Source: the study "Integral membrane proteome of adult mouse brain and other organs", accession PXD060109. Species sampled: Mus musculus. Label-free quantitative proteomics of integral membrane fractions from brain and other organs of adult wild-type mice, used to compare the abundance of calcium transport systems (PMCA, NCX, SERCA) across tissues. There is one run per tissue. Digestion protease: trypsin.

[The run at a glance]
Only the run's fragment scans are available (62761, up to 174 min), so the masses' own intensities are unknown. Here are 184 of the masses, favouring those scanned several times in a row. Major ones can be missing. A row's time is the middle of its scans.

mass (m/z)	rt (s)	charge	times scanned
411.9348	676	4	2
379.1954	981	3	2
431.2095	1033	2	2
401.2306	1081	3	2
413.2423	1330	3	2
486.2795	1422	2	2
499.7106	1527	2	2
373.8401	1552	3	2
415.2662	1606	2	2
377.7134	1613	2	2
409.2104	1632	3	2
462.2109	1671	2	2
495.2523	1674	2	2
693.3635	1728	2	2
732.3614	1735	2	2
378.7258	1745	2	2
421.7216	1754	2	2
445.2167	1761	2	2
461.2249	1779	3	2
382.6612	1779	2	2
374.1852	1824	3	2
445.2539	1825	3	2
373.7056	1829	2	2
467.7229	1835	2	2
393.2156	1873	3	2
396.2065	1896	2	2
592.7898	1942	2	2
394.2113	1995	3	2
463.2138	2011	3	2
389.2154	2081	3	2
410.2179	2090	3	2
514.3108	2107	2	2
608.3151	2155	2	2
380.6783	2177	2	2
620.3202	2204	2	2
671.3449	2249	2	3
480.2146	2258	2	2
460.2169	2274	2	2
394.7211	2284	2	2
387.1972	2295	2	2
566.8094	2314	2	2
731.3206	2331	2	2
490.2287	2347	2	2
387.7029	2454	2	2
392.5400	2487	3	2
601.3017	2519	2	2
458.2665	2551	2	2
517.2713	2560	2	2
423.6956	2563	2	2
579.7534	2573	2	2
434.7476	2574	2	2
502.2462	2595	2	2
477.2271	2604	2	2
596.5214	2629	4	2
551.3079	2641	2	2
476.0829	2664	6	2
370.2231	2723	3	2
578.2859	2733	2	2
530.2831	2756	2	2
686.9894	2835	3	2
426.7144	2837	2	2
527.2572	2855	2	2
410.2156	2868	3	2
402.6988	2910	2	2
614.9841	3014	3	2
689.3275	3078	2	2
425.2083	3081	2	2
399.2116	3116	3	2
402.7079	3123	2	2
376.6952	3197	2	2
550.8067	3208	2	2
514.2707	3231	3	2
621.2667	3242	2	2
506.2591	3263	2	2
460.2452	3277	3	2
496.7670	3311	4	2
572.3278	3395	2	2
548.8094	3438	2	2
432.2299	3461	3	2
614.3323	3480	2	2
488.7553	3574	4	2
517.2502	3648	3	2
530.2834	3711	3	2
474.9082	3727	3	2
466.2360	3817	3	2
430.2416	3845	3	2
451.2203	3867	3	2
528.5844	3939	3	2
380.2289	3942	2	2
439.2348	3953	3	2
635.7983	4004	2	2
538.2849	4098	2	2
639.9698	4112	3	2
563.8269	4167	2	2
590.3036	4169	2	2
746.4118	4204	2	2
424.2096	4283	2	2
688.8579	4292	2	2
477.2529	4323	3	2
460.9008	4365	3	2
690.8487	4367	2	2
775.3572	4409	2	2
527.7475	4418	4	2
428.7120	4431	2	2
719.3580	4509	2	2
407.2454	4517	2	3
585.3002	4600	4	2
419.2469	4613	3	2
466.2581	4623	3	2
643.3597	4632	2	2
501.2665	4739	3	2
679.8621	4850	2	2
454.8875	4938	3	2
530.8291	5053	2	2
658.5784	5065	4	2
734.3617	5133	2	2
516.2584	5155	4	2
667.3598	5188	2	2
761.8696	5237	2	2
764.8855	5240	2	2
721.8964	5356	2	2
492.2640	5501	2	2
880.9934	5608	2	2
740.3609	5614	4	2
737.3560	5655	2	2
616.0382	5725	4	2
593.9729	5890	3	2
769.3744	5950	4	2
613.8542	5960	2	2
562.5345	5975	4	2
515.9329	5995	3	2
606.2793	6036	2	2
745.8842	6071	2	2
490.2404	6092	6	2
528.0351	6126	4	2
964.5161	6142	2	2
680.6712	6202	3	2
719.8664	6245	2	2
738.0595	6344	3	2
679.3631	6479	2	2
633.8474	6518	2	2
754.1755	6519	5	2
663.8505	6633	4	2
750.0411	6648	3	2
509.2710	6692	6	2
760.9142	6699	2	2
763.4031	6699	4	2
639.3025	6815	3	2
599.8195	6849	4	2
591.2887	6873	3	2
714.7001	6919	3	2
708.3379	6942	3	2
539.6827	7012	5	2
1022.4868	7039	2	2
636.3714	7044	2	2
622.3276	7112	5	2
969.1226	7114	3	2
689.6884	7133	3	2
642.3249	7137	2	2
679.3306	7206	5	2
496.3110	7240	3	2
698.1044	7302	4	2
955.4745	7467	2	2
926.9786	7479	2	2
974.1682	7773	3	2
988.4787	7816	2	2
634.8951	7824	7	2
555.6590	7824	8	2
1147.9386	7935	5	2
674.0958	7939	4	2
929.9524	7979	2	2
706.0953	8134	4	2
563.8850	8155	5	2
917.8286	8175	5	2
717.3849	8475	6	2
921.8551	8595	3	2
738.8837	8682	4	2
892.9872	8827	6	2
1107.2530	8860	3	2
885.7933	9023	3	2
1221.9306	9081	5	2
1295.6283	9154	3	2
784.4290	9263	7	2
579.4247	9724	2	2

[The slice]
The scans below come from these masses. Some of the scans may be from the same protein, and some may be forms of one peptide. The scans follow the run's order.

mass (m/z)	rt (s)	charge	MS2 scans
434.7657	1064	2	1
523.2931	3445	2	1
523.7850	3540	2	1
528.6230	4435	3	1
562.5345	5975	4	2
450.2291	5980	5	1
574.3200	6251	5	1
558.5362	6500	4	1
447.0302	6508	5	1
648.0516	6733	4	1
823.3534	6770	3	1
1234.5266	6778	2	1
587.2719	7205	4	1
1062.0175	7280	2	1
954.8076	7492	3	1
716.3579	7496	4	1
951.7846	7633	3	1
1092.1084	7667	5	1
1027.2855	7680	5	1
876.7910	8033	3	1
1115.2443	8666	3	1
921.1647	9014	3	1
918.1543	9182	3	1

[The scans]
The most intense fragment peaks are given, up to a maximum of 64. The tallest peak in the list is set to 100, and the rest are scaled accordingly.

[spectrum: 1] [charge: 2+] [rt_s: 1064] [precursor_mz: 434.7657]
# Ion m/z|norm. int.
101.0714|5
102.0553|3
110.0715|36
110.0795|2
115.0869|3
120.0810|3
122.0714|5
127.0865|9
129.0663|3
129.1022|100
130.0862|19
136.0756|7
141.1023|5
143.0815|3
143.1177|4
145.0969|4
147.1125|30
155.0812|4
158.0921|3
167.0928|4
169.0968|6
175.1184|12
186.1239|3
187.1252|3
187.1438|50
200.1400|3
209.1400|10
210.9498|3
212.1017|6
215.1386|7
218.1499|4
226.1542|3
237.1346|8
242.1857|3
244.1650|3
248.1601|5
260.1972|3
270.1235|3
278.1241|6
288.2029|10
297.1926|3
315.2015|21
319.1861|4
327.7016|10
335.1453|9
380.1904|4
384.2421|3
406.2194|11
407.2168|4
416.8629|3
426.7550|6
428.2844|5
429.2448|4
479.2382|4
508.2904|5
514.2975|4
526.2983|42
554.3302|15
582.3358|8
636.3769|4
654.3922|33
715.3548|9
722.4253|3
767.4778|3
Candidate: TLKPNPAK (very strong)
Protein: Integrin alpha-8 (Itga8, A2ARA8)
Peak labels:
129.10  y(1)-H2O
130.09  y(1)-NH3
147.11  y(1)
187.14  a(2)
200.14  y(2)-H2O
215.14  b(2)
218.15  y(2)
297.19  y(3)-H2O
315.20  y(3)
319.19  y(6)-NH3 2+
327.70  y(6) 2+
380.19  PNPA internal
384.24  y(7) 2+
429.24  y(4)
526.30  y(5)
554.33  b(5)
654.39  y(6)
722.43  b(7)
767.48  y(7)

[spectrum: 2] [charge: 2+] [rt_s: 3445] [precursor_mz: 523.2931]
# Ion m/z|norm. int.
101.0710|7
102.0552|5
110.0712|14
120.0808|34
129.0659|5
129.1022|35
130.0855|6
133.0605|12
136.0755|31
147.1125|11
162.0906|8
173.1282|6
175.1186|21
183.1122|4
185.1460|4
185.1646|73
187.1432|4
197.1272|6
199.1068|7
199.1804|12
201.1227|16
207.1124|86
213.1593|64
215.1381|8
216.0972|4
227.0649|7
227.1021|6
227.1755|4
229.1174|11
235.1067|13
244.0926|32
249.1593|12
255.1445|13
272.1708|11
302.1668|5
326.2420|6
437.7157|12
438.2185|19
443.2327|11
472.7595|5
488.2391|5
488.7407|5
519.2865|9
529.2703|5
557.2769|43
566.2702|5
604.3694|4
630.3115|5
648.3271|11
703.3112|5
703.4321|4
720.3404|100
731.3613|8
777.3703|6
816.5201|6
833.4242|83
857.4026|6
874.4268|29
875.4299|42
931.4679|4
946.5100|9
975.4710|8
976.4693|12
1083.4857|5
Candidate: VLIYNGNPR (very strong)
Protein: Integrin alpha-8 (Itga8, A2ARA8)
Peak labels:
136.08  immonium Y
175.12  y(1)
185.16  a(2)
199.18  LI-CO internal
213.16  b(2)
227.18  LI internal
255.14  y(2)-NH3
272.17  y(2)
326.24  b(3)
443.23  y(4)
557.28  y(5)
703.31  y(6)-NH3
720.34  y(6)
833.42  y(7)
946.51  y(8)

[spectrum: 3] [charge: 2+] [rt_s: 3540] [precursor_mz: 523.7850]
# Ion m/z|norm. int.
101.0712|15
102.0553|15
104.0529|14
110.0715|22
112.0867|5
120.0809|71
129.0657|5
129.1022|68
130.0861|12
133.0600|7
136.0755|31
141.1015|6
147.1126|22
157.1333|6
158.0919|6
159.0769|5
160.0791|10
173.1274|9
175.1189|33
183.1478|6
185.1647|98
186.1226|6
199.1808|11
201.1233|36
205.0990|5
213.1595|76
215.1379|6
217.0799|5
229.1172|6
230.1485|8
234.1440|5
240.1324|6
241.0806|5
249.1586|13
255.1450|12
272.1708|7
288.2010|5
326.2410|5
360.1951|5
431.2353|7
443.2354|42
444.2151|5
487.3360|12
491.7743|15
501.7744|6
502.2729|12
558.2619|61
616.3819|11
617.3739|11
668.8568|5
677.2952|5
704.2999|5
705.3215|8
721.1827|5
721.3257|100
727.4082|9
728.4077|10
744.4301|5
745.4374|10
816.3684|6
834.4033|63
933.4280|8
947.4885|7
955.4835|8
Against scan 2, the neutral mass is about 0.98 Da heavier. Shared peaks include scan 2's b(2), b(3), y(1), y(2) and y(4). Moved by the same mass: that scan's y(5) to 558.26, y(6) to 721.33, y(7) to 834.40, y(8) to 947.49.
Candidate: VLIYN(+0.98)GNPR (very strong)
Protein: Integrin alpha-8 (Itga8, A2ARA8)
Peak labels:
112.09  immonium R-NH3
136.08  immonium Y
158.09  y(1)-NH3
175.12  y(1)
185.16  a(2)
213.16  b(2)
255.15  y(2)-NH3
272.17  y(2)
326.24  b(3)
443.24  y(4)
558.26  y(5)
704.30  y(6)-NH3
721.33  y(6)
834.40  y(7)
947.49  y(8)

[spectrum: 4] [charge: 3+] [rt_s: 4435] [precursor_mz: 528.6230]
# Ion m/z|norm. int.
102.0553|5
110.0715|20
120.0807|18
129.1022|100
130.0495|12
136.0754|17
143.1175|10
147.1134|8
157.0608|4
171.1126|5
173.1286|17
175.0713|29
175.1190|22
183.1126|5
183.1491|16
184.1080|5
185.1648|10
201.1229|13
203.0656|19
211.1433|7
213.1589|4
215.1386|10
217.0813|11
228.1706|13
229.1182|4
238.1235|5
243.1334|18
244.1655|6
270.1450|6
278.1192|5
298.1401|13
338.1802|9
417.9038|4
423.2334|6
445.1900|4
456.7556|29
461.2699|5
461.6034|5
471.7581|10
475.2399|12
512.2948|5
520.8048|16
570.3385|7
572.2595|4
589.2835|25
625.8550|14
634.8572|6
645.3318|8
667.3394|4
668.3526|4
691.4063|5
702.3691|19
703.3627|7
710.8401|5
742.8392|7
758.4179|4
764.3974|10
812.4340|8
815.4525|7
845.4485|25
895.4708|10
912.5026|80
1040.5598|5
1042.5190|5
Candidate: DSLEVKPILNHYR (very strong)
Protein: Integrin alpha-8 (Itga8, A2ARA8)
Peak labels:
102.06  immonium E
110.07  immonium H
136.08  immonium Y
173.13  SL-CO internal
175.07  a(2)
175.12  y(1)
183.11  SL-H2O internal
183.15  PI-CO internal
201.12  SL internal
203.07  b(2)
211.14  PI internal
215.14  LE-CO internal
228.17  VK internal
229.12  EV internal
238.12  y(3) 2+
243.13  LE internal
298.14  b(3)-H2O
338.18  y(2)
445.19  b(4)
456.76  y(7) 2+
461.27  y(11) 3+
461.60  y(11) 3+ isotope
475.24  y(3)
512.29  y(8)-NH3 2+
520.80  y(8) 2+
570.34  y(9) 2+
572.26  y(4)-NH3
589.28  y(4)
625.86  y(10)-H2O 2+
634.86  y(10) 2+
691.41  y(11) 2+
702.37  y(5)
815.45  y(6)
895.47  y(7)-NH3
912.50  y(7)

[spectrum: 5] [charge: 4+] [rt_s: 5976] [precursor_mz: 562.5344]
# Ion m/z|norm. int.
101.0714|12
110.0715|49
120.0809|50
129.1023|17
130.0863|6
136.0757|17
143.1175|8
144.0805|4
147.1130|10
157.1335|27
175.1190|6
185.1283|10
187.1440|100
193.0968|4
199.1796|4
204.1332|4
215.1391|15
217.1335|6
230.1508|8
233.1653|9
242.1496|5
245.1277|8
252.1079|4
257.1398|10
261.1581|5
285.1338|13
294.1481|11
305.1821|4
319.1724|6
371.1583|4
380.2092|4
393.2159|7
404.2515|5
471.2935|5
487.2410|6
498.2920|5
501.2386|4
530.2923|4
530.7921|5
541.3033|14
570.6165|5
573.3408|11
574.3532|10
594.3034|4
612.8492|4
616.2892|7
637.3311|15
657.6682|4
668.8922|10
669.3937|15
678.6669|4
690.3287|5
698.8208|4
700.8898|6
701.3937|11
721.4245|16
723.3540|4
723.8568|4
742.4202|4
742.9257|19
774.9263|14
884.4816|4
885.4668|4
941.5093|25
Candidate: TLFLHNHQSHFTFPFVM(+15.99)K (strong)
Protein: Integrin alpha-8 (Itga8, A2ARA8)
Peak labels:
101.07  immonium Q
110.07  immonium H
120.08  immonium F
129.10  y(1)-H2O
130.09  y(1)-NH3
147.11  y(1)
187.14  a(2)
215.14  b(2)
230.15  y(2)-CH4SO
294.15  y(2)
319.17  y(5) 2+
393.22  y(3)
573.34  y(5)-CH4SO
637.33  y(5)
723.35  b(12)-H2O 2+
723.86  b(12)-NH3 2+

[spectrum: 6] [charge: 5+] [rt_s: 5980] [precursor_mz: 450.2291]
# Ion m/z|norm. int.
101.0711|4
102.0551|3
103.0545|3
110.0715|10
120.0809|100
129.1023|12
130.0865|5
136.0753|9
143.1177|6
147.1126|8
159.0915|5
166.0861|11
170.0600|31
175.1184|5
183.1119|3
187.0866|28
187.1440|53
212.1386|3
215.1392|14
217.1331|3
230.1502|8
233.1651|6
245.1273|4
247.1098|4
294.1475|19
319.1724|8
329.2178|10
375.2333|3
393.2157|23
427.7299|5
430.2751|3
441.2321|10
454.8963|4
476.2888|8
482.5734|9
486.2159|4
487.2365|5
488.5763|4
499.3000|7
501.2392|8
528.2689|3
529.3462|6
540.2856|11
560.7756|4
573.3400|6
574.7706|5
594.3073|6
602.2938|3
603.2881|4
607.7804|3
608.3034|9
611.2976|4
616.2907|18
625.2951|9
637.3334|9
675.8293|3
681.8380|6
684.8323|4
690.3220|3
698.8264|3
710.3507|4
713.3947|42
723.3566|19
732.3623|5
The same neutral mass as scan 5, in a different charge state and at about the same time. Shared peaks include scan 5's b(2), y(1), y(2), y(3), y(5) and y(5) 2+.
Candidate: TLFLHNHQSHFTFPFVM(+15.99)K (very strong)
Protein: Integrin alpha-8 (Itga8, A2ARA8)
Peak labels:
101.07  immonium Q
110.07  immonium H
120.08  immonium F
129.10  y(1)-H2O
130.09  y(1)-NH3
147.11  y(1)
187.14  a(2)
215.14  b(2)
217.13  FP-CO internal
230.15  y(2)-CH4SO
245.13  FP internal
247.11  VM(+15.99) internal
294.15  y(2)
319.17  y(5) 2+
329.22  y(3)-CH4SO
393.22  y(3)
454.90  b(11) 3+
476.29  y(4)-CH4SO
488.58  b(12) 3+
540.29  y(4)
573.34  y(5)-CH4SO
608.30  b(10) 2+
637.33  y(5)
681.84  b(11) 2+
723.36  b(12)-H2O 2+
732.36  b(12) 2+

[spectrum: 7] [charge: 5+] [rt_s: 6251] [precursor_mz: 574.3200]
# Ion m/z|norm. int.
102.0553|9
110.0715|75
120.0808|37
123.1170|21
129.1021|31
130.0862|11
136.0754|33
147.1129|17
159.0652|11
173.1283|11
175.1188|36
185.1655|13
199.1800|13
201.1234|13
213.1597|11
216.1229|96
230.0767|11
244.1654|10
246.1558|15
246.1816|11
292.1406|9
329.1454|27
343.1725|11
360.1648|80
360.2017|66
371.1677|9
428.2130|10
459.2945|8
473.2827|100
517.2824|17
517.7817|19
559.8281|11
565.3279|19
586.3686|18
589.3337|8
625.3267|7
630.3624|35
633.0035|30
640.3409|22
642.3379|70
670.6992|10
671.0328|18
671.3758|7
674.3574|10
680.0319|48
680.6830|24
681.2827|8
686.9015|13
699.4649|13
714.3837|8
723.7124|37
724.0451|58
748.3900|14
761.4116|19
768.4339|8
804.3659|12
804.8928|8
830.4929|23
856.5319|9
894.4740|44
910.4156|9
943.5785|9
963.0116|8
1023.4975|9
Candidate: LSARPDKHQIIIGDENHLMLIINAR (very strong)
Protein: Integrin alpha-8 (Itga8, A2ARA8)
Peak labels:
102.06  immonium E
110.07  immonium H
173.13  a(2)
175.12  y(1)
201.12  b(2)
244.17  a(3)
246.16  y(2)
343.17  y(3)-NH3
360.20  y(3)
473.28  y(4)
517.28  b(9) 2+
517.78  b(9) 2+ isotope
586.37  y(5)
589.33  y(10)-NH3 2+
630.36  b(11) 2+
640.34  b(6)
642.34  b(17) 3+
680.03  b(18) 3+
686.90  b(12) 2+
723.71  b(19) 3+
724.05  b(19) 3+ isotope
748.39  y(13) 2+
761.41  b(20) 3+
768.43  b(7)
830.49  y(7)
894.47  b(16) 2+
943.58  y(8)
963.01  b(17) 2+

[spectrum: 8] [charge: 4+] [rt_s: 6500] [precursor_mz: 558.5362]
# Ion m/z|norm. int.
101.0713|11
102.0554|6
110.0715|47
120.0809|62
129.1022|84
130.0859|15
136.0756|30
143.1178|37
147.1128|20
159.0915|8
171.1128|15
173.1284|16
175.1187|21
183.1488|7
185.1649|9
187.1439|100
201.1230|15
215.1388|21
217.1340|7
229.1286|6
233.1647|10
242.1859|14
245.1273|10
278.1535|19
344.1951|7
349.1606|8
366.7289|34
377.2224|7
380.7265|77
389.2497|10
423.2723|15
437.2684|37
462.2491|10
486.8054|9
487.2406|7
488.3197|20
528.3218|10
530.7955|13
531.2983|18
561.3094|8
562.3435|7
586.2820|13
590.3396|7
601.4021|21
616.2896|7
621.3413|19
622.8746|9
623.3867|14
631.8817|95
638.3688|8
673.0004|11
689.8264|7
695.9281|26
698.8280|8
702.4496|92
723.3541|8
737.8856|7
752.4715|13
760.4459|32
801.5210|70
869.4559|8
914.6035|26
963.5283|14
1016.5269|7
Compared with scan 5, this peptide measures about 15.99 Da lighter. Shared peaks include scan 5's b(2) and y(1). Shifted by that mass: scan 5's y(2) to 278.15, y(3) to 377.22, y(5) to 621.34.
Candidate: TLFLHNHQSHFTFPFVMK (strong)
Protein: Integrin alpha-8 (Itga8, A2ARA8)
Peak labels:
101.07  immonium Q
110.07  immonium H
120.08  immonium F
129.10  y(1)-H2O
130.09  y(1)-NH3
147.11  y(1)
187.14  a(2)
215.14  b(2)
278.15  y(2)
344.20  b(3)-H2O
377.22  y(3)
586.28  y(14) 3+
621.34  y(5)
673.00  y(16) 3+
723.35  b(12)-H2O 2+
869.46  y(7)
1016.53  y(8)

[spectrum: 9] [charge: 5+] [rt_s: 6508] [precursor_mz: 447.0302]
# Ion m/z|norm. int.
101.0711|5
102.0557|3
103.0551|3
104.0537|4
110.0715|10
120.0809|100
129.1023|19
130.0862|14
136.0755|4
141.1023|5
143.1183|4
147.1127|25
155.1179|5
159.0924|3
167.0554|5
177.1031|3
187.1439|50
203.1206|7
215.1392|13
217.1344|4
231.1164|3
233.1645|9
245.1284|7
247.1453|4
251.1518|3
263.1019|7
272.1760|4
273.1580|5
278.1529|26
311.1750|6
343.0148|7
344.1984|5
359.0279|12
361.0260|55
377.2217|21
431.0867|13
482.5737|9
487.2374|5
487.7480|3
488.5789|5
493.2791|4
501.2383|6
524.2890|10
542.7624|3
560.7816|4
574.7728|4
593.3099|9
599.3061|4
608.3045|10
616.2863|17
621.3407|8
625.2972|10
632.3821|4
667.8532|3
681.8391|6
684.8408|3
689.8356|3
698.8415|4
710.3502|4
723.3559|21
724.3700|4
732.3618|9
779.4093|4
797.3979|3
Same neutral mass as scan 8, in a different charge state and at about the same time. The peaks in common include that scan's b(2), y(1), y(2), y(3) and y(5).
Candidate: TLFLHNHQSHFTFPFVMK (very strong)
Protein: Integrin alpha-8 (Itga8, A2ARA8)
Peak labels:
101.07  immonium Q
104.05  immonium M
110.07  immonium H
120.08  immonium F
129.10  y(1)-H2O
130.09  y(1)-NH3
147.11  y(1)
187.14  a(2)
203.12  VM-CO internal
215.14  b(2)
217.13  FP-CO internal
231.12  VM internal
245.13  FP internal
247.15  FV internal
251.15  LH internal
278.15  y(2)
311.18  y(5) 2+
344.20  b(3)-H2O
377.22  y(3)
487.75  b(8)-NH3 2+
488.58  b(12) 3+
524.29  y(4)
608.30  b(10) 2+
621.34  y(5)
681.84  b(11) 2+
684.84  y(11) 2+
723.36  b(12)-H2O 2+
732.36  b(12) 2+

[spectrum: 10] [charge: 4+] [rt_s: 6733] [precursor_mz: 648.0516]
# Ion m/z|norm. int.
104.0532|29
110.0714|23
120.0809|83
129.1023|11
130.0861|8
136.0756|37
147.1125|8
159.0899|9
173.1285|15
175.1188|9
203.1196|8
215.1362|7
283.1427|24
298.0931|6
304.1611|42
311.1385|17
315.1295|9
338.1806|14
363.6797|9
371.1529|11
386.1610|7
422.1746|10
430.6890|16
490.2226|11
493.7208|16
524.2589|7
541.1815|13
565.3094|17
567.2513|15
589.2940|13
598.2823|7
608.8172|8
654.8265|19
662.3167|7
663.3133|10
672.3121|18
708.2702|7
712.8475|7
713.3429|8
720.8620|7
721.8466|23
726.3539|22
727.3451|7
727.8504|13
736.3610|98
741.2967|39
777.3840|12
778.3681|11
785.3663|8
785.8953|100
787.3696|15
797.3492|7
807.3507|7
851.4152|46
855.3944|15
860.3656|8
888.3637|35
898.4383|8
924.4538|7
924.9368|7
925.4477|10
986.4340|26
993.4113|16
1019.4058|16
Candidate: SLHC(+57.02)QDFMVYLRDETEFRDK (very strong)
Protein: Integrin alpha-8 (Itga8, A2ARA8)
Peak labels:
104.05  immonium M
110.07  immonium H
120.08  immonium F
129.10  y(1)-H2O
130.09  y(1)-NH3
136.08  immonium Y
147.11  y(1)
173.13  a(2)
338.18  b(3)
371.15  b(6) 2+
524.26  y(12) 3+
541.18  HC(+57.02)QD internal
565.31  y(4)
598.28  y(9) 2+
654.83  y(10) 2+
727.35  y(11)-H2O 2+
727.85  y(11)-NH3 2+
736.36  y(11) 2+
741.30  b(6)
777.38  y(6)-H2O
778.37  y(6)-NH3
785.90  y(12) 2+
851.42  y(13) 2+
860.37  a(7)
888.36  b(7)
924.94  y(14) 2+
1019.41  b(8)

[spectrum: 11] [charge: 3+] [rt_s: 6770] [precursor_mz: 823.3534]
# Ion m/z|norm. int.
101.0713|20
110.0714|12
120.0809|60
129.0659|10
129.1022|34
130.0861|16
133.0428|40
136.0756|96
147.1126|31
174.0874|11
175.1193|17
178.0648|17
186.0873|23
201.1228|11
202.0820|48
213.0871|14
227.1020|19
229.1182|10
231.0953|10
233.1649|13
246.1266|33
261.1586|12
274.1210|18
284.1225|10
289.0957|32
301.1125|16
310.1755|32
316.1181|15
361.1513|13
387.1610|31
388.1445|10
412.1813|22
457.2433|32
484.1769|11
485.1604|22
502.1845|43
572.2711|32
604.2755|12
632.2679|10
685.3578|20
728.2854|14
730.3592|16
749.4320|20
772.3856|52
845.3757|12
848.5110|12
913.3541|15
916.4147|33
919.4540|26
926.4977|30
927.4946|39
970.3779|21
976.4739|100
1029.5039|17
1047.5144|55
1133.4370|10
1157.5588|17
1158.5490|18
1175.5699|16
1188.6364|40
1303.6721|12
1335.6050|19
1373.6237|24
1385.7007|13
Candidate: NSNADPEGQGYC(+57.02)QAGFSLDFYK (very strong)
Protein: Integrin alpha-8 (Itga8, A2ARA8)
Peak labels:
101.07  immonium Q
120.08  immonium F
129.07  AG internal
129.10  y(1)-H2O
130.09  y(1)-NH3
133.04  immonium C(cam)
136.08  immonium Y
147.11  y(1)
174.09  a(2)
186.09  NA internal
201.12  SL internal
202.08  b(2)
213.09  DP internal
227.10  PE internal
229.12  LD internal
284.12  ADP internal
289.10  C(+57.02)Q internal
301.11  NAD internal
310.18  y(2)
387.16  b(4)
388.14  SNAD internal
412.18  PEGQ internal
457.24  y(3)
484.18  b(5)-H2O
485.16  b(5)-NH3
502.18  b(5)
572.27  y(4)
632.27  PEGQGY internal
685.36  y(5)
728.29  b(7)
772.39  y(6)
913.35  b(9)
919.45  y(7)
970.38  b(10)
976.47  y(8)
1029.50  y(9)-H2O
1047.51  y(9)
1133.44  b(11)
1157.56  y(10)-H2O
1158.55  y(10)-NH3
1175.57  y(10)
1335.61  y(11)

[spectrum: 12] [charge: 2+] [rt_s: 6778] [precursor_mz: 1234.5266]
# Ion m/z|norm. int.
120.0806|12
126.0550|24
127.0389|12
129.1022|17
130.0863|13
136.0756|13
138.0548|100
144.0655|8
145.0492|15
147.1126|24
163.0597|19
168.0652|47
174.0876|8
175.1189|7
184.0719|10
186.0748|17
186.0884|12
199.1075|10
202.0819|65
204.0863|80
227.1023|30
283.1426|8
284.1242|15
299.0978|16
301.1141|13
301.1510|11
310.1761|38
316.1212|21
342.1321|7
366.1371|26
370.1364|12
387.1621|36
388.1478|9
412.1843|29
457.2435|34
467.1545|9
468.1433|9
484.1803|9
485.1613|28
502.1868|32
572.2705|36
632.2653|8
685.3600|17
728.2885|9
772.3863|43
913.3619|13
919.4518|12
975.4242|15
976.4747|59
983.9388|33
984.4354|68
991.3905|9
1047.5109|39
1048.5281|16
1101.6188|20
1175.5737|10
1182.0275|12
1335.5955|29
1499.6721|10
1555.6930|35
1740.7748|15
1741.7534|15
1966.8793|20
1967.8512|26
Same neutral mass as scan 11, in a different charge state and at about the same time. Shared peaks include that scan's y(4), y(5), y(6), y(7), y(8), y(9), y(10) and y(11).
Candidate: NSNADPEGQGYC(+57.02)QAGFSLDFYK (very strong)
Protein: Integrin alpha-8 (Itga8, A2ARA8)
Peak labels:
120.08  immonium F
129.10  y(1)-H2O
130.09  y(1)-NH3
136.08  immonium Y
147.11  y(1)
174.09  a(2)
184.07  b(2)-H2O
186.09  NA internal
199.11  PE-CO internal
202.08  b(2)
227.10  PE internal
284.12  ADP internal
299.10  b(3)-NH3
301.11  NAD internal
310.18  y(2)
316.12  b(3)
370.14  b(4)-NH3
387.16  b(4)
388.15  SNAD internal
412.18  PEGQ internal
457.24  y(3)
484.18  b(5)-H2O
485.16  b(5)-NH3
502.19  b(5)
572.27  y(4)
632.27  PEGQGY internal
685.36  y(5)
728.29  b(7)
772.39  y(6)
913.36  b(9)
919.45  y(7)
975.42  y(17)-NH3 2+
976.47  y(8)
983.94  y(17) 2+
984.44  y(17) 2+ isotope
1047.51  y(9)
1175.57  y(10)
1335.60  y(11)
1555.69  y(13)
1740.77  y(15)
1966.88  y(17)

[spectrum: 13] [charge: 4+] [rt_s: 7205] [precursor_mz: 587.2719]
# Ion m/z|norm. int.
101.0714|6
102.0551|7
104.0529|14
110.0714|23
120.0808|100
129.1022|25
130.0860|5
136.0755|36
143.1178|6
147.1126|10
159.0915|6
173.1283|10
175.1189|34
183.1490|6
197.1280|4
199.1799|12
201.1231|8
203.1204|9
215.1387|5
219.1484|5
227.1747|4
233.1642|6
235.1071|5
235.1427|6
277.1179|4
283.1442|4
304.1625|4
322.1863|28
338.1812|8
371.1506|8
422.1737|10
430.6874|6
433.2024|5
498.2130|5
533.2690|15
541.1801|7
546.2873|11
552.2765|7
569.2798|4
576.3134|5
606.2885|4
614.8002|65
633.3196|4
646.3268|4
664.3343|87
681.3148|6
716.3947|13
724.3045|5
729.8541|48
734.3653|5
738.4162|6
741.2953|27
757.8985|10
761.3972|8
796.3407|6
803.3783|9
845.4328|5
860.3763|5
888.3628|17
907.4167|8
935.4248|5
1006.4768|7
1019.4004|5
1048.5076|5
Relative to scan 10, the neutral mass is about 243.12 Da lighter. Shared peaks include scan 10's b(3), b(6), b(6) 2+, b(7) and b(8). Moved by the same mass, divided by the ion's charge: scan 10's y(4) to 322.19 (y(2) here), y(10) 2+ to 533.27 (y(8) 2+ here), y(11) 2+ to 614.80 (y(9) 2+ here), y(12) 2+ to 664.33 (y(10) 2+ here), y(13) 2+ to 729.85 (y(11) 2+ here).
Candidate: SLHC(+57.02)QDFMVYLRDETEFR (very strong)
Protein: Integrin alpha-8 (Itga8, A2ARA8)
Peak labels:
101.07  immonium Q
102.06  immonium E
104.05  immonium M
110.07  immonium H
120.08  immonium F
136.08  immonium Y
173.13  a(2)
175.12  y(1)
201.12  b(2)
277.12  EF internal
322.19  y(2)
338.18  b(3)
371.15  b(6) 2+
498.21  b(4)
533.27  y(8) 2+
541.18  HC(+57.02)QD internal
552.28  y(4)
606.29  y(9)-NH3 2+
614.80  y(9) 2+
664.33  y(10) 2+
681.31  y(5)
729.85  y(11) 2+
741.30  b(6)
796.34  y(6)
888.36  b(7)
935.42  y(7)-NH3
1019.40  b(8)
1048.51  y(8)-NH3

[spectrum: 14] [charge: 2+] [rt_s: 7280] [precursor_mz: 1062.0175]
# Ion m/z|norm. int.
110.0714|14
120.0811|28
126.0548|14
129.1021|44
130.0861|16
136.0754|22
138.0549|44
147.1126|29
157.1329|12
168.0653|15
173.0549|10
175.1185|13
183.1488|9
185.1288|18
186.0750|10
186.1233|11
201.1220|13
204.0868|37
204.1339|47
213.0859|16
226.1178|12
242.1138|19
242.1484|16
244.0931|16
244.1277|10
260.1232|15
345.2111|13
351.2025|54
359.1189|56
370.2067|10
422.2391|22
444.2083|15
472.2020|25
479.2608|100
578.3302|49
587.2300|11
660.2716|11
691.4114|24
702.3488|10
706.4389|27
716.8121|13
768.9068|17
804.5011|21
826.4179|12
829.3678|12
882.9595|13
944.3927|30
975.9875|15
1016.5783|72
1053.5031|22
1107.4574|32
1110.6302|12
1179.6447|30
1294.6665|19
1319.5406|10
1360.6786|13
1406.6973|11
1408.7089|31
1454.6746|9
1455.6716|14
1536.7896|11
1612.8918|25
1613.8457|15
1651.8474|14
Candidate: GDADIDKNDYPDLLVGAFGK (very strong)
Protein: Integrin alpha-8 (Itga8, A2ARA8)
Peak labels:
120.08  immonium F
129.10  y(1)-H2O
130.09  y(1)-NH3
136.08  immonium Y
147.11  y(1)
173.05  b(2)
186.12  y(2)-H2O
204.13  y(2)
213.09  PD internal
244.09  b(3)
244.13  DK internal
351.20  y(3)
359.12  b(4)
422.24  y(4)
444.21  a(5)
472.20  b(5)
479.26  y(5)
578.33  y(6)
587.23  b(6)
660.27  b(12) 2+
691.41  y(7)
716.81  b(13) 2+
768.91  y(14) 2+
804.50  y(8)
826.42  y(15) 2+
829.37  b(8)
882.96  y(16) 2+
944.39  b(9)
975.99  y(18) 2+
1016.58  y(10)
1053.50  precursor-NH3 2+
1107.46  b(10)
1179.64  y(11)
1294.67  y(12)
1319.54  b(12)
1408.71  y(13)
1536.79  y(14)
1651.85  y(15)

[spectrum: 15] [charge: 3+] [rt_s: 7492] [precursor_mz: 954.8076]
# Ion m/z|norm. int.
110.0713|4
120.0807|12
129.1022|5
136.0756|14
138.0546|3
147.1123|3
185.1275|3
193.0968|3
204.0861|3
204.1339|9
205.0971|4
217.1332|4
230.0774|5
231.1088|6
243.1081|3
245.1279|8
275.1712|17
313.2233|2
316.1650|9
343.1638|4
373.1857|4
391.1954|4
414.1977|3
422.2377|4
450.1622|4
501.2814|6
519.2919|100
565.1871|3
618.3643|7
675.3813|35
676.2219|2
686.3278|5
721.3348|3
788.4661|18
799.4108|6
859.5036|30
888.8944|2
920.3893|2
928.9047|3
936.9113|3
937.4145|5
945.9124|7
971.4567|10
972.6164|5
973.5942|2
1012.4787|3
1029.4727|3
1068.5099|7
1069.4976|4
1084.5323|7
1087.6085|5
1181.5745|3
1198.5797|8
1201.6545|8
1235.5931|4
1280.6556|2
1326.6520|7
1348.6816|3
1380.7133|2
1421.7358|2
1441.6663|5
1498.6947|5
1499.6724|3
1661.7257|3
Candidate: FGSSVAHLGDLNQDGYNDIAIGVPFAGK (strong)
Protein: Integrin alpha-8 (Itga8, A2ARA8)
Peak labels:
110.07  immonium H
120.08  immonium F
129.10  y(1)-H2O
136.08  immonium Y
147.11  y(1)
185.13  IA internal
204.13  y(2)
205.10  b(2)
217.13  PF-CO internal
230.08  ND internal
243.11  NQ internal
245.13  PF internal
275.17  y(3)
316.17  PFA internal
373.19  PFAG internal
391.20  b(8)-H2O 2+
414.20  NDIA internal
422.24  y(4)
450.16  DGYN internal
519.29  y(5)
618.36  y(6)
675.38  y(7)
686.33  b(7)
721.33  b(14) 2+
788.47  y(8)
799.41  b(8)
859.50  y(9)
936.91  b(18)-H2O 2+
937.41  b(18)-NH3 2+
945.91  b(18) 2+
971.46  b(10)
1029.47  b(20)-NH3 2+
1084.53  b(11)
1087.61  y(11)
1181.57  b(12)-NH3
1198.58  b(12)
1201.65  y(12)
1326.65  b(13)
1421.74  y(14)
1441.67  b(14)
1498.69  b(15)
1661.73  b(16)

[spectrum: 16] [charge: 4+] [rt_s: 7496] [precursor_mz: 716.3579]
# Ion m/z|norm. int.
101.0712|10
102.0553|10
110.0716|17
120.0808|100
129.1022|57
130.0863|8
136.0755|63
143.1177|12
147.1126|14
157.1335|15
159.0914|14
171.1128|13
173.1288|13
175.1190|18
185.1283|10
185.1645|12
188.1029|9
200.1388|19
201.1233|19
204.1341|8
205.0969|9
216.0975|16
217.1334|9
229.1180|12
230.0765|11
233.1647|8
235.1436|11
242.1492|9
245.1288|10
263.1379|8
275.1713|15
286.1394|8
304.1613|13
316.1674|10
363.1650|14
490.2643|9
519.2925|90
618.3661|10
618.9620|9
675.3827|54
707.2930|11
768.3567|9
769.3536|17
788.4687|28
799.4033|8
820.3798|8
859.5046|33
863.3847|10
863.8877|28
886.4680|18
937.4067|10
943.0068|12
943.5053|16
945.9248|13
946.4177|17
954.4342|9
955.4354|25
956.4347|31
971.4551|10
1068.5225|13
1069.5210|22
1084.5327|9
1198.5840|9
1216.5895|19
Same neutral mass as scan 15, in a different charge state and at about the same time. Shared peaks include scan 15's y(1), y(2), y(3), y(5), y(6), y(7), y(8) and y(9).
Candidate: FGSSVAHLGDLNQDGYNDIAIGVPFAGK (very strong)
Protein: Integrin alpha-8 (Itga8, A2ARA8)
Peak labels:
101.07  immonium Q
110.07  immonium H
120.08  immonium F
129.10  y(1)-H2O
130.09  y(1)-NH3
136.08  immonium Y
143.12  VA-CO internal
147.11  y(1)
157.13  IA-CO internal
171.11  VA internal
185.13  IA internal
201.12  DL-CO internal
204.13  y(2)
205.10  b(2)
217.13  PF-CO internal
229.12  DL internal
230.08  ND internal
242.15  AIG internal
245.13  PF internal
275.17  y(3)
286.14  LGD internal
316.17  PFA internal
519.29  y(5)
618.37  y(6)
675.38  y(7)
788.47  y(8)
799.40  b(8)
859.50  y(9)
937.41  b(18)-NH3 2+
971.46  b(10)
1084.53  b(11)
1198.58  b(12)

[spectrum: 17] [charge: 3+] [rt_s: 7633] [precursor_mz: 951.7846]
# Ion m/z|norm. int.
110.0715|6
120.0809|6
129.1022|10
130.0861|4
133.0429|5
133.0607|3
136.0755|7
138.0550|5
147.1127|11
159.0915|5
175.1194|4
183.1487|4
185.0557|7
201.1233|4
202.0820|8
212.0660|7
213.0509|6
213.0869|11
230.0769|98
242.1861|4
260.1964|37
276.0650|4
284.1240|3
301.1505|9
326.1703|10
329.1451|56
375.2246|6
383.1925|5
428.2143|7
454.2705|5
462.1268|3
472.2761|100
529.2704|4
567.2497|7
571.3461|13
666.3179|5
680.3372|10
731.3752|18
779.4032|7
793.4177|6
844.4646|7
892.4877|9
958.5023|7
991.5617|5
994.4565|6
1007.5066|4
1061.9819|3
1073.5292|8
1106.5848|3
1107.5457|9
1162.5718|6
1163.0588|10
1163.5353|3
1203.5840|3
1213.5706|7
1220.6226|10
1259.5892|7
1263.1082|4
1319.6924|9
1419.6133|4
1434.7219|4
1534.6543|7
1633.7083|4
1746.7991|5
Candidate: DNVVTEQAHILVDC(+57.02)GEDNLC(+57.02)VPDLK (very strong)
Protein: Integrin alpha-8 (Itga8, A2ARA8)
Peak labels:
110.07  immonium H
129.10  y(1)-H2O
130.09  y(1)-NH3
133.04  immonium C(cam)
147.11  y(1)
201.12  VT internal
202.08  a(2)
212.07  b(2)-H2O
213.05  b(2)-NH3
213.09  PD internal
230.08  b(2)
242.19  y(2)-H2O
260.20  y(2)
276.07  DC(+57.02) internal
301.15  a(3)
326.17  PDL internal
329.15  b(3)
375.22  y(3)
428.21  b(4)
454.27  y(4)-H2O
462.13  DC(+57.02)GE internal
472.28  y(4)
571.35  y(5)
731.38  y(6)
844.46  y(7)
958.50  y(8)
994.46  b(9)
1061.98  b(19) 2+
1073.53  y(9)
1107.55  b(10)
1163.06  y(20) 2+
1203.58  b(11)-NH3
1213.57  y(21) 2+
1220.62  b(11)
1259.59  y(11)
1263.11  y(22) 2+
1319.69  b(12)
1419.61  y(12)
1434.72  b(13)
1534.65  y(13)
1633.71  y(14)
1746.80  y(15)

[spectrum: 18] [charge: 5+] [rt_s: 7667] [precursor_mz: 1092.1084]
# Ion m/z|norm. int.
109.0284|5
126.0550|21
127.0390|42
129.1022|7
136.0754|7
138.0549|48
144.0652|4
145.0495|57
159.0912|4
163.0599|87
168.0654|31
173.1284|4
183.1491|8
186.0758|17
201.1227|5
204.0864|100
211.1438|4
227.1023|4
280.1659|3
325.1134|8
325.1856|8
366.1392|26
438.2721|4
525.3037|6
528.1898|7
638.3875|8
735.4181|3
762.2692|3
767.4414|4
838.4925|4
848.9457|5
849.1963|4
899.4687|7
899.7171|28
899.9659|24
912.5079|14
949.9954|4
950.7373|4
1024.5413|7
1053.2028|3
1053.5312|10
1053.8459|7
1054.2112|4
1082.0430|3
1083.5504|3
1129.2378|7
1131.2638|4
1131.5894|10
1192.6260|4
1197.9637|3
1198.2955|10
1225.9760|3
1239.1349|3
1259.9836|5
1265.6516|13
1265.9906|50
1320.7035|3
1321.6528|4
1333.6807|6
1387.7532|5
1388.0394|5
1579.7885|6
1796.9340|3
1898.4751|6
Candidate: LSPINISLNYSLDDSTFKDSLEVKPILNHYR + an N-glycan of composition HexNAc2Hex9 (+1864.634 Da) (site open) (strong)
Protein: Integrin alpha-8 (Itga8, A2ARA8)
Peak labels:
136.08  immonium Y
138.05  ox HexNAc fragment
144.07  ox HexNAc fragment
168.07  ox HexNAc-2H2O
173.13  a(2)
186.08  ox HexNAc-H2O
201.12  b(2)
204.09  ox HexNAc
280.17  b(3)-H2O
325.19  PIN internal
366.14  ox HexHexNAc
438.27  PINI internal
525.30  b(5)
528.19  ox Hex2HexNAc
638.39  b(6)
838.49  b(8)
912.51  y(7)
1053.53  b(19)-H2O 2+
1131.26  y(29) 3+
1131.59  y(29) 3+ isotope
1197.96  Y0 3+
1198.30  Y0 3+ isotope
1239.13  y(21) 2+
1265.65  Y1 3+
1265.99  Y1 3+ isotope

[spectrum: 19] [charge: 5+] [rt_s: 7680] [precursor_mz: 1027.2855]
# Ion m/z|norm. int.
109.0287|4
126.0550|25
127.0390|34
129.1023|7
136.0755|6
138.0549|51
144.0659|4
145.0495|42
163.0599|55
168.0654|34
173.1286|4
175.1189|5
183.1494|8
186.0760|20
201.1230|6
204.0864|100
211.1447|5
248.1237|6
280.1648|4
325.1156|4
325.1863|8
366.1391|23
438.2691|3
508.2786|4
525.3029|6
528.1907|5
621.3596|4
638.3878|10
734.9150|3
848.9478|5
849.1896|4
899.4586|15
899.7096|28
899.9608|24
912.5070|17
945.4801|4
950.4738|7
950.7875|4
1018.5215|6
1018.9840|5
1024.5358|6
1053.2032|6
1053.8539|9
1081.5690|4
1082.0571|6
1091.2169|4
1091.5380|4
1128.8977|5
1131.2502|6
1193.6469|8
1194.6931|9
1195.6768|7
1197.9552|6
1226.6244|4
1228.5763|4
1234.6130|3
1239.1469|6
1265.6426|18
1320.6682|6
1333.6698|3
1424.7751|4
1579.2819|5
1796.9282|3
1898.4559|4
Candidate: LSPINISLNYSLDDSTFKDSLEVKPILNHYR with an N-glycan of composition HexNAc2Hex7 (+1540.529 Da); the site is not settled (strong)
Protein: Integrin alpha-8 (Itga8, A2ARA8)
Peak labels:
136.08  immonium Y
138.05  ox HexNAc fragment
144.07  ox HexNAc fragment
168.07  ox HexNAc-2H2O
173.13  a(2)
175.12  y(1)
183.15  PI-CO internal
186.08  ox HexNAc-H2O
201.12  b(2)
204.09  ox HexNAc
211.14  PI internal
280.16  b(3)-H2O
325.19  PIN internal
366.14  ox HexHexNAc
438.27  PINI internal
508.28  b(5)-NH3
525.30  b(5)
528.19  ox Hex2HexNAc
621.36  b(6)-NH3
638.39  b(6)
734.92  y(12) 2+
912.51  y(7)
1081.57  y(18) 2+
1131.25  y(29) 3+
1197.96  Y0 3+
1239.15  y(21) 2+
1265.64  Y1 3+
1320.67  y(22) 2+

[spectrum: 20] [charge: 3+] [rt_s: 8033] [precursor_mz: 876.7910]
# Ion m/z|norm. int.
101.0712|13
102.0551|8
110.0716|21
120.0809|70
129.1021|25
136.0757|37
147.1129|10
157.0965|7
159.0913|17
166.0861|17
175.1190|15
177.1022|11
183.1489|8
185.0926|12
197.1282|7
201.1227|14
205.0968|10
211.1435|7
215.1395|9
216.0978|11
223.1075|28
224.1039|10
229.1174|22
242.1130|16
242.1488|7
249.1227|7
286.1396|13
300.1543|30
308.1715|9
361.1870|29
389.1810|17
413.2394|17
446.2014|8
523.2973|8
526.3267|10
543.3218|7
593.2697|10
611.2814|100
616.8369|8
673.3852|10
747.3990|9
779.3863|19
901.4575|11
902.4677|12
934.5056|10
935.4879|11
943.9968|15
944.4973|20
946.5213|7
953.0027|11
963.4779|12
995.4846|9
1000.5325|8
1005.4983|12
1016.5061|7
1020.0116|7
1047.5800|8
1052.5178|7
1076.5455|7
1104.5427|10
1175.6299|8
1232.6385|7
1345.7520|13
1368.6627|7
Candidate: GLHSKPSQVLQGIWGSQTIPSGFGF (very strong)
Protein: Integrin alpha-8 (Itga8, A2ARA8)
Peak labels:
101.07  immonium Q
110.07  immonium H
120.08  immonium F
157.10  PS-CO internal
159.09  immonium W
166.09  y(1)
183.15  IP-CO internal
185.09  PS internal
197.13  TI-H2O internal
205.10  y(2)-H2O
211.14  IP internal
215.14  TI internal
216.10  SQ internal
223.11  y(2)
224.10  PSG-H2O internal
242.11  PSG internal
242.15  LQ internal
308.17  b(3)
389.18  PSGF internal
446.20  PSGFG internal
523.30  b(5)
593.27  y(6)-H2O
611.28  y(6)
616.84  b(12) 2+
673.39  b(13) 2+
902.47  b(17) 2+
934.51  b(9)
944.00  b(18)-H2O 2+
944.50  b(18)-NH3 2+
953.00  b(18) 2+
1000.53  b(19)-H2O 2+
1047.58  b(10)
1345.75  b(13)

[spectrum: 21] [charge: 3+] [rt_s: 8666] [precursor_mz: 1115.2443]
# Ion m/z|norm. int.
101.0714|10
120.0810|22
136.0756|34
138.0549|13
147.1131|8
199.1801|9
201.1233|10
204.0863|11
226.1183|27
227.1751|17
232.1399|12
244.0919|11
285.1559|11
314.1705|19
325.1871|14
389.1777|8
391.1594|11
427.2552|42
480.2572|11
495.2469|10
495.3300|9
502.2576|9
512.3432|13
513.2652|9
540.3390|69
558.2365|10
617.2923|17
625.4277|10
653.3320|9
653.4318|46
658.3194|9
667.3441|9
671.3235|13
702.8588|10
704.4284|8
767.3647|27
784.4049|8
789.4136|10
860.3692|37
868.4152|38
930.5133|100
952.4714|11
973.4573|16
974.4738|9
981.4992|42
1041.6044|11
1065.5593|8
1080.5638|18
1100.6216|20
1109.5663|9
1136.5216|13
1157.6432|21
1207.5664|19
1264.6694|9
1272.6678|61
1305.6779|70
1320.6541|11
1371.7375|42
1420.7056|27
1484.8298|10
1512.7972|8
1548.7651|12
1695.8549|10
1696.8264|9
Candidate: EVGQVYLYLQASALLFQDPQVLTGTETFGR (very strong)
Protein: Integrin alpha-8 (Itga8, A2ARA8)
Peak labels:
101.07  immonium Q
120.08  immonium F
136.08  immonium Y
201.12  a(2)
232.14  y(2)
285.16  VGQ internal
325.19  PQV internal
391.16  FQD internal
480.26  y(4)
513.27  b(5)
658.32  b(6)-H2O
767.36  y(7)
789.41  b(7)
868.42  y(8)
952.47  b(8)
981.50  y(9)
1065.56  b(9)
1080.56  y(10)
1109.57  precursor-NH3 3+
1305.68  y(12)
1420.71  y(13)
1548.77  y(14)

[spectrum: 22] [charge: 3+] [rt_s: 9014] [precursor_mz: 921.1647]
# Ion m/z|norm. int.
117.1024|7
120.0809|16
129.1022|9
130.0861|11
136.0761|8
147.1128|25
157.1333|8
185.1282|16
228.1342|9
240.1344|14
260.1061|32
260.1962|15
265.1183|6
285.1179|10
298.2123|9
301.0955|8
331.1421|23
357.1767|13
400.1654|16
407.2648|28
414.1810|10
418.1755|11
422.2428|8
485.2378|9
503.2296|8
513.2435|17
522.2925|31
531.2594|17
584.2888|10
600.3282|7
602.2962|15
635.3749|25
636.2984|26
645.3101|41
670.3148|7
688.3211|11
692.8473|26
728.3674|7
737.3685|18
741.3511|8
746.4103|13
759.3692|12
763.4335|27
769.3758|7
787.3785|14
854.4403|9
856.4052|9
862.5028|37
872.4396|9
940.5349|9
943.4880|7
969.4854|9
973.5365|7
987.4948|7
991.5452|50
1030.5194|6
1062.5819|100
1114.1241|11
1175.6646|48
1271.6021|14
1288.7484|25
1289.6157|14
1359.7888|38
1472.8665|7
Candidate: VC(+57.02)ASIAGQSISNTIALLAEVQLDFLK (very strong)
Protein: Integrin alpha-8 (Itga8, A2ARA8)
Peak labels:
120.08  immonium F
129.10  y(1)-H2O
130.09  y(1)-NH3
147.11  y(1)
157.13  IA-CO internal
185.13  IA internal
228.13  VQ internal
260.11  b(2)
260.20  y(2)
298.21  IAL internal
331.14  b(3)
357.18  EVQ internal
400.17  b(4)-H2O
407.26  y(3)
418.18  b(4)
513.24  b(5)-H2O
522.29  y(4)
531.26  b(5)
584.29  b(6)-H2O
602.30  b(6)
635.37  y(5)
746.41  y(6)-NH3
763.43  y(6)
787.38  b(8)
856.41  b(9)-H2O
862.50  y(7)
969.49  b(10)-H2O
973.54  y(8)-H2O
987.49  b(10)
991.55  y(8)
1062.58  y(9)
1175.66  y(10)
1271.60  b(13)-H2O
1288.75  y(11)
1289.62  b(13)
1359.79  y(12)
1472.87  y(13)

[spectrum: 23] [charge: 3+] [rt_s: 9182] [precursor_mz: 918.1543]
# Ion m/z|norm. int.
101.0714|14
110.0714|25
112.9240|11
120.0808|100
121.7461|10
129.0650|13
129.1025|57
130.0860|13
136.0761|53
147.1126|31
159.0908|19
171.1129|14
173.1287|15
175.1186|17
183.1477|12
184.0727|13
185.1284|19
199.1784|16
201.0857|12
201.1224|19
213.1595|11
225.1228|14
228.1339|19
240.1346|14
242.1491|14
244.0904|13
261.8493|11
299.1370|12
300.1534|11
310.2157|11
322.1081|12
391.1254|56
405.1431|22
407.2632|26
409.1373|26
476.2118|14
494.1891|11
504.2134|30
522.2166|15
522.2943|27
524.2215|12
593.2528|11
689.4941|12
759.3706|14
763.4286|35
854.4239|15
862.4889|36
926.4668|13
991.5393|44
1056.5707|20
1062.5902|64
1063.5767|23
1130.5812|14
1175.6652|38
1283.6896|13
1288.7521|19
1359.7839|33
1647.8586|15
Compared with scan 22, this peptide measures about 9.03 Da lighter. Recurring here: scan 22's y(4), y(6), y(7), y(8), y(9), y(10), y(11) and y(12). Shifted by that mass: that scan's b(3) to 322.11, b(4) to 409.14, b(5) to 522.22, b(6) to 593.25.
Candidate: VC(+47.98)ASIAGQSISNTIALLAEVQLDFLK (strong)
Protein: Integrin alpha-8 (Itga8, A2ARA8)
Peak labels:
101.07  immonium Q
120.08  immonium F
129.07  AG internal
129.10  y(1)-H2O
130.09  y(1)-NH3
147.11  y(1)
173.13  SI-CO internal
185.13  IA internal
201.09  AE internal
201.12  SI internal
228.13  VQ internal
242.15  QL internal
300.15  AEV internal
322.11  b(3)
391.13  b(4)-H2O
407.26  y(3)
409.14  b(4)
504.21  b(5)-H2O
522.22  b(5)
522.29  y(4)
593.25  b(6)
763.43  y(6)
862.49  y(7)
991.54  y(8)
1062.59  y(9)
1175.67  y(10)
1288.75  y(11)
1359.78  y(12)

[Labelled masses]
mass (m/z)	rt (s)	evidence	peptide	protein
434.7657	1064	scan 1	TLKPNPAK	Itga8
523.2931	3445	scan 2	VLIYNGNPR	Itga8
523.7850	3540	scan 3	VLIYN(+0.98)GNPR	Itga8
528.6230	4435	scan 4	DSLEVKPILNHYR	Itga8
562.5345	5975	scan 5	TLFLHNHQSHFTFPFVM(+15.99)K	Itga8
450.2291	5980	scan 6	TLFLHNHQSHFTFPFVM(+15.99)K	Itga8
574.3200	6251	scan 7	LSARPDKHQIIIGDENHLMLIINAR	Itga8
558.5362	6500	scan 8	TLFLHNHQSHFTFPFVMK	Itga8
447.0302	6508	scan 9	TLFLHNHQSHFTFPFVMK	Itga8
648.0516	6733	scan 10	SLHC(+57.02)QDFMVYLRDETEFRDK	Itga8
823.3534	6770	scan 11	NSNADPEGQGYC(+57.02)QAGFSLDFYK	Itga8
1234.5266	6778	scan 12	NSNADPEGQGYC(+57.02)QAGFSLDFYK	Itga8
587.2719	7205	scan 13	SLHC(+57.02)QDFMVYLRDETEFR	Itga8
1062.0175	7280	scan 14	GDADIDKNDYPDLLVGAFGK	Itga8
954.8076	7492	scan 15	FGSSVAHLGDLNQDGYNDIAIGVPFAGK	Itga8
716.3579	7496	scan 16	FGSSVAHLGDLNQDGYNDIAIGVPFAGK	Itga8
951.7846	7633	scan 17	DNVVTEQAHILVDC(+57.02)GEDNLC(+57.02)VPDLK	Itga8
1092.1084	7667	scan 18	LSPINISLNYSLDDSTFKDSLEVKPILNHYR plus an N-glycan of composition HexNAc2Hex9 (+1864.634 Da), site not determined	Itga8
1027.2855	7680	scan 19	LSPINISLNYSLDDSTFKDSLEVKPILNHYR, carrying an N-glycan of composition HexNAc2Hex7 (+1540.529 Da) at an undetermined site	Itga8
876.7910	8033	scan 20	GLHSKPSQVLQGIWGSQTIPSGFGF	Itga8
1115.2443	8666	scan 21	EVGQVYLYLQASALLFQDPQVLTGTETFGR	Itga8
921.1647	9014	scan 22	VC(+57.02)ASIAGQSISNTIALLAEVQLDFLK	Itga8
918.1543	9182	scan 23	VC(+47.98)ASIAGQSISNTIALLAEVQLDFLK	Itga8

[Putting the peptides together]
- Scans 1, 2, 3, 4, 5, 6, 7, 8, 9, 10, 11, 12, 13, 14, 15, 16, 17, 18, 19, 20, 21, 22 and 23: 15 peptides of Integrin alpha-8 (Itga8, A2ARA8). These scans cover residues 157-164, 188-209, 355-412, 418-451, 455-474, 522-547, 555-572 and 576-676 of its 1062 residues.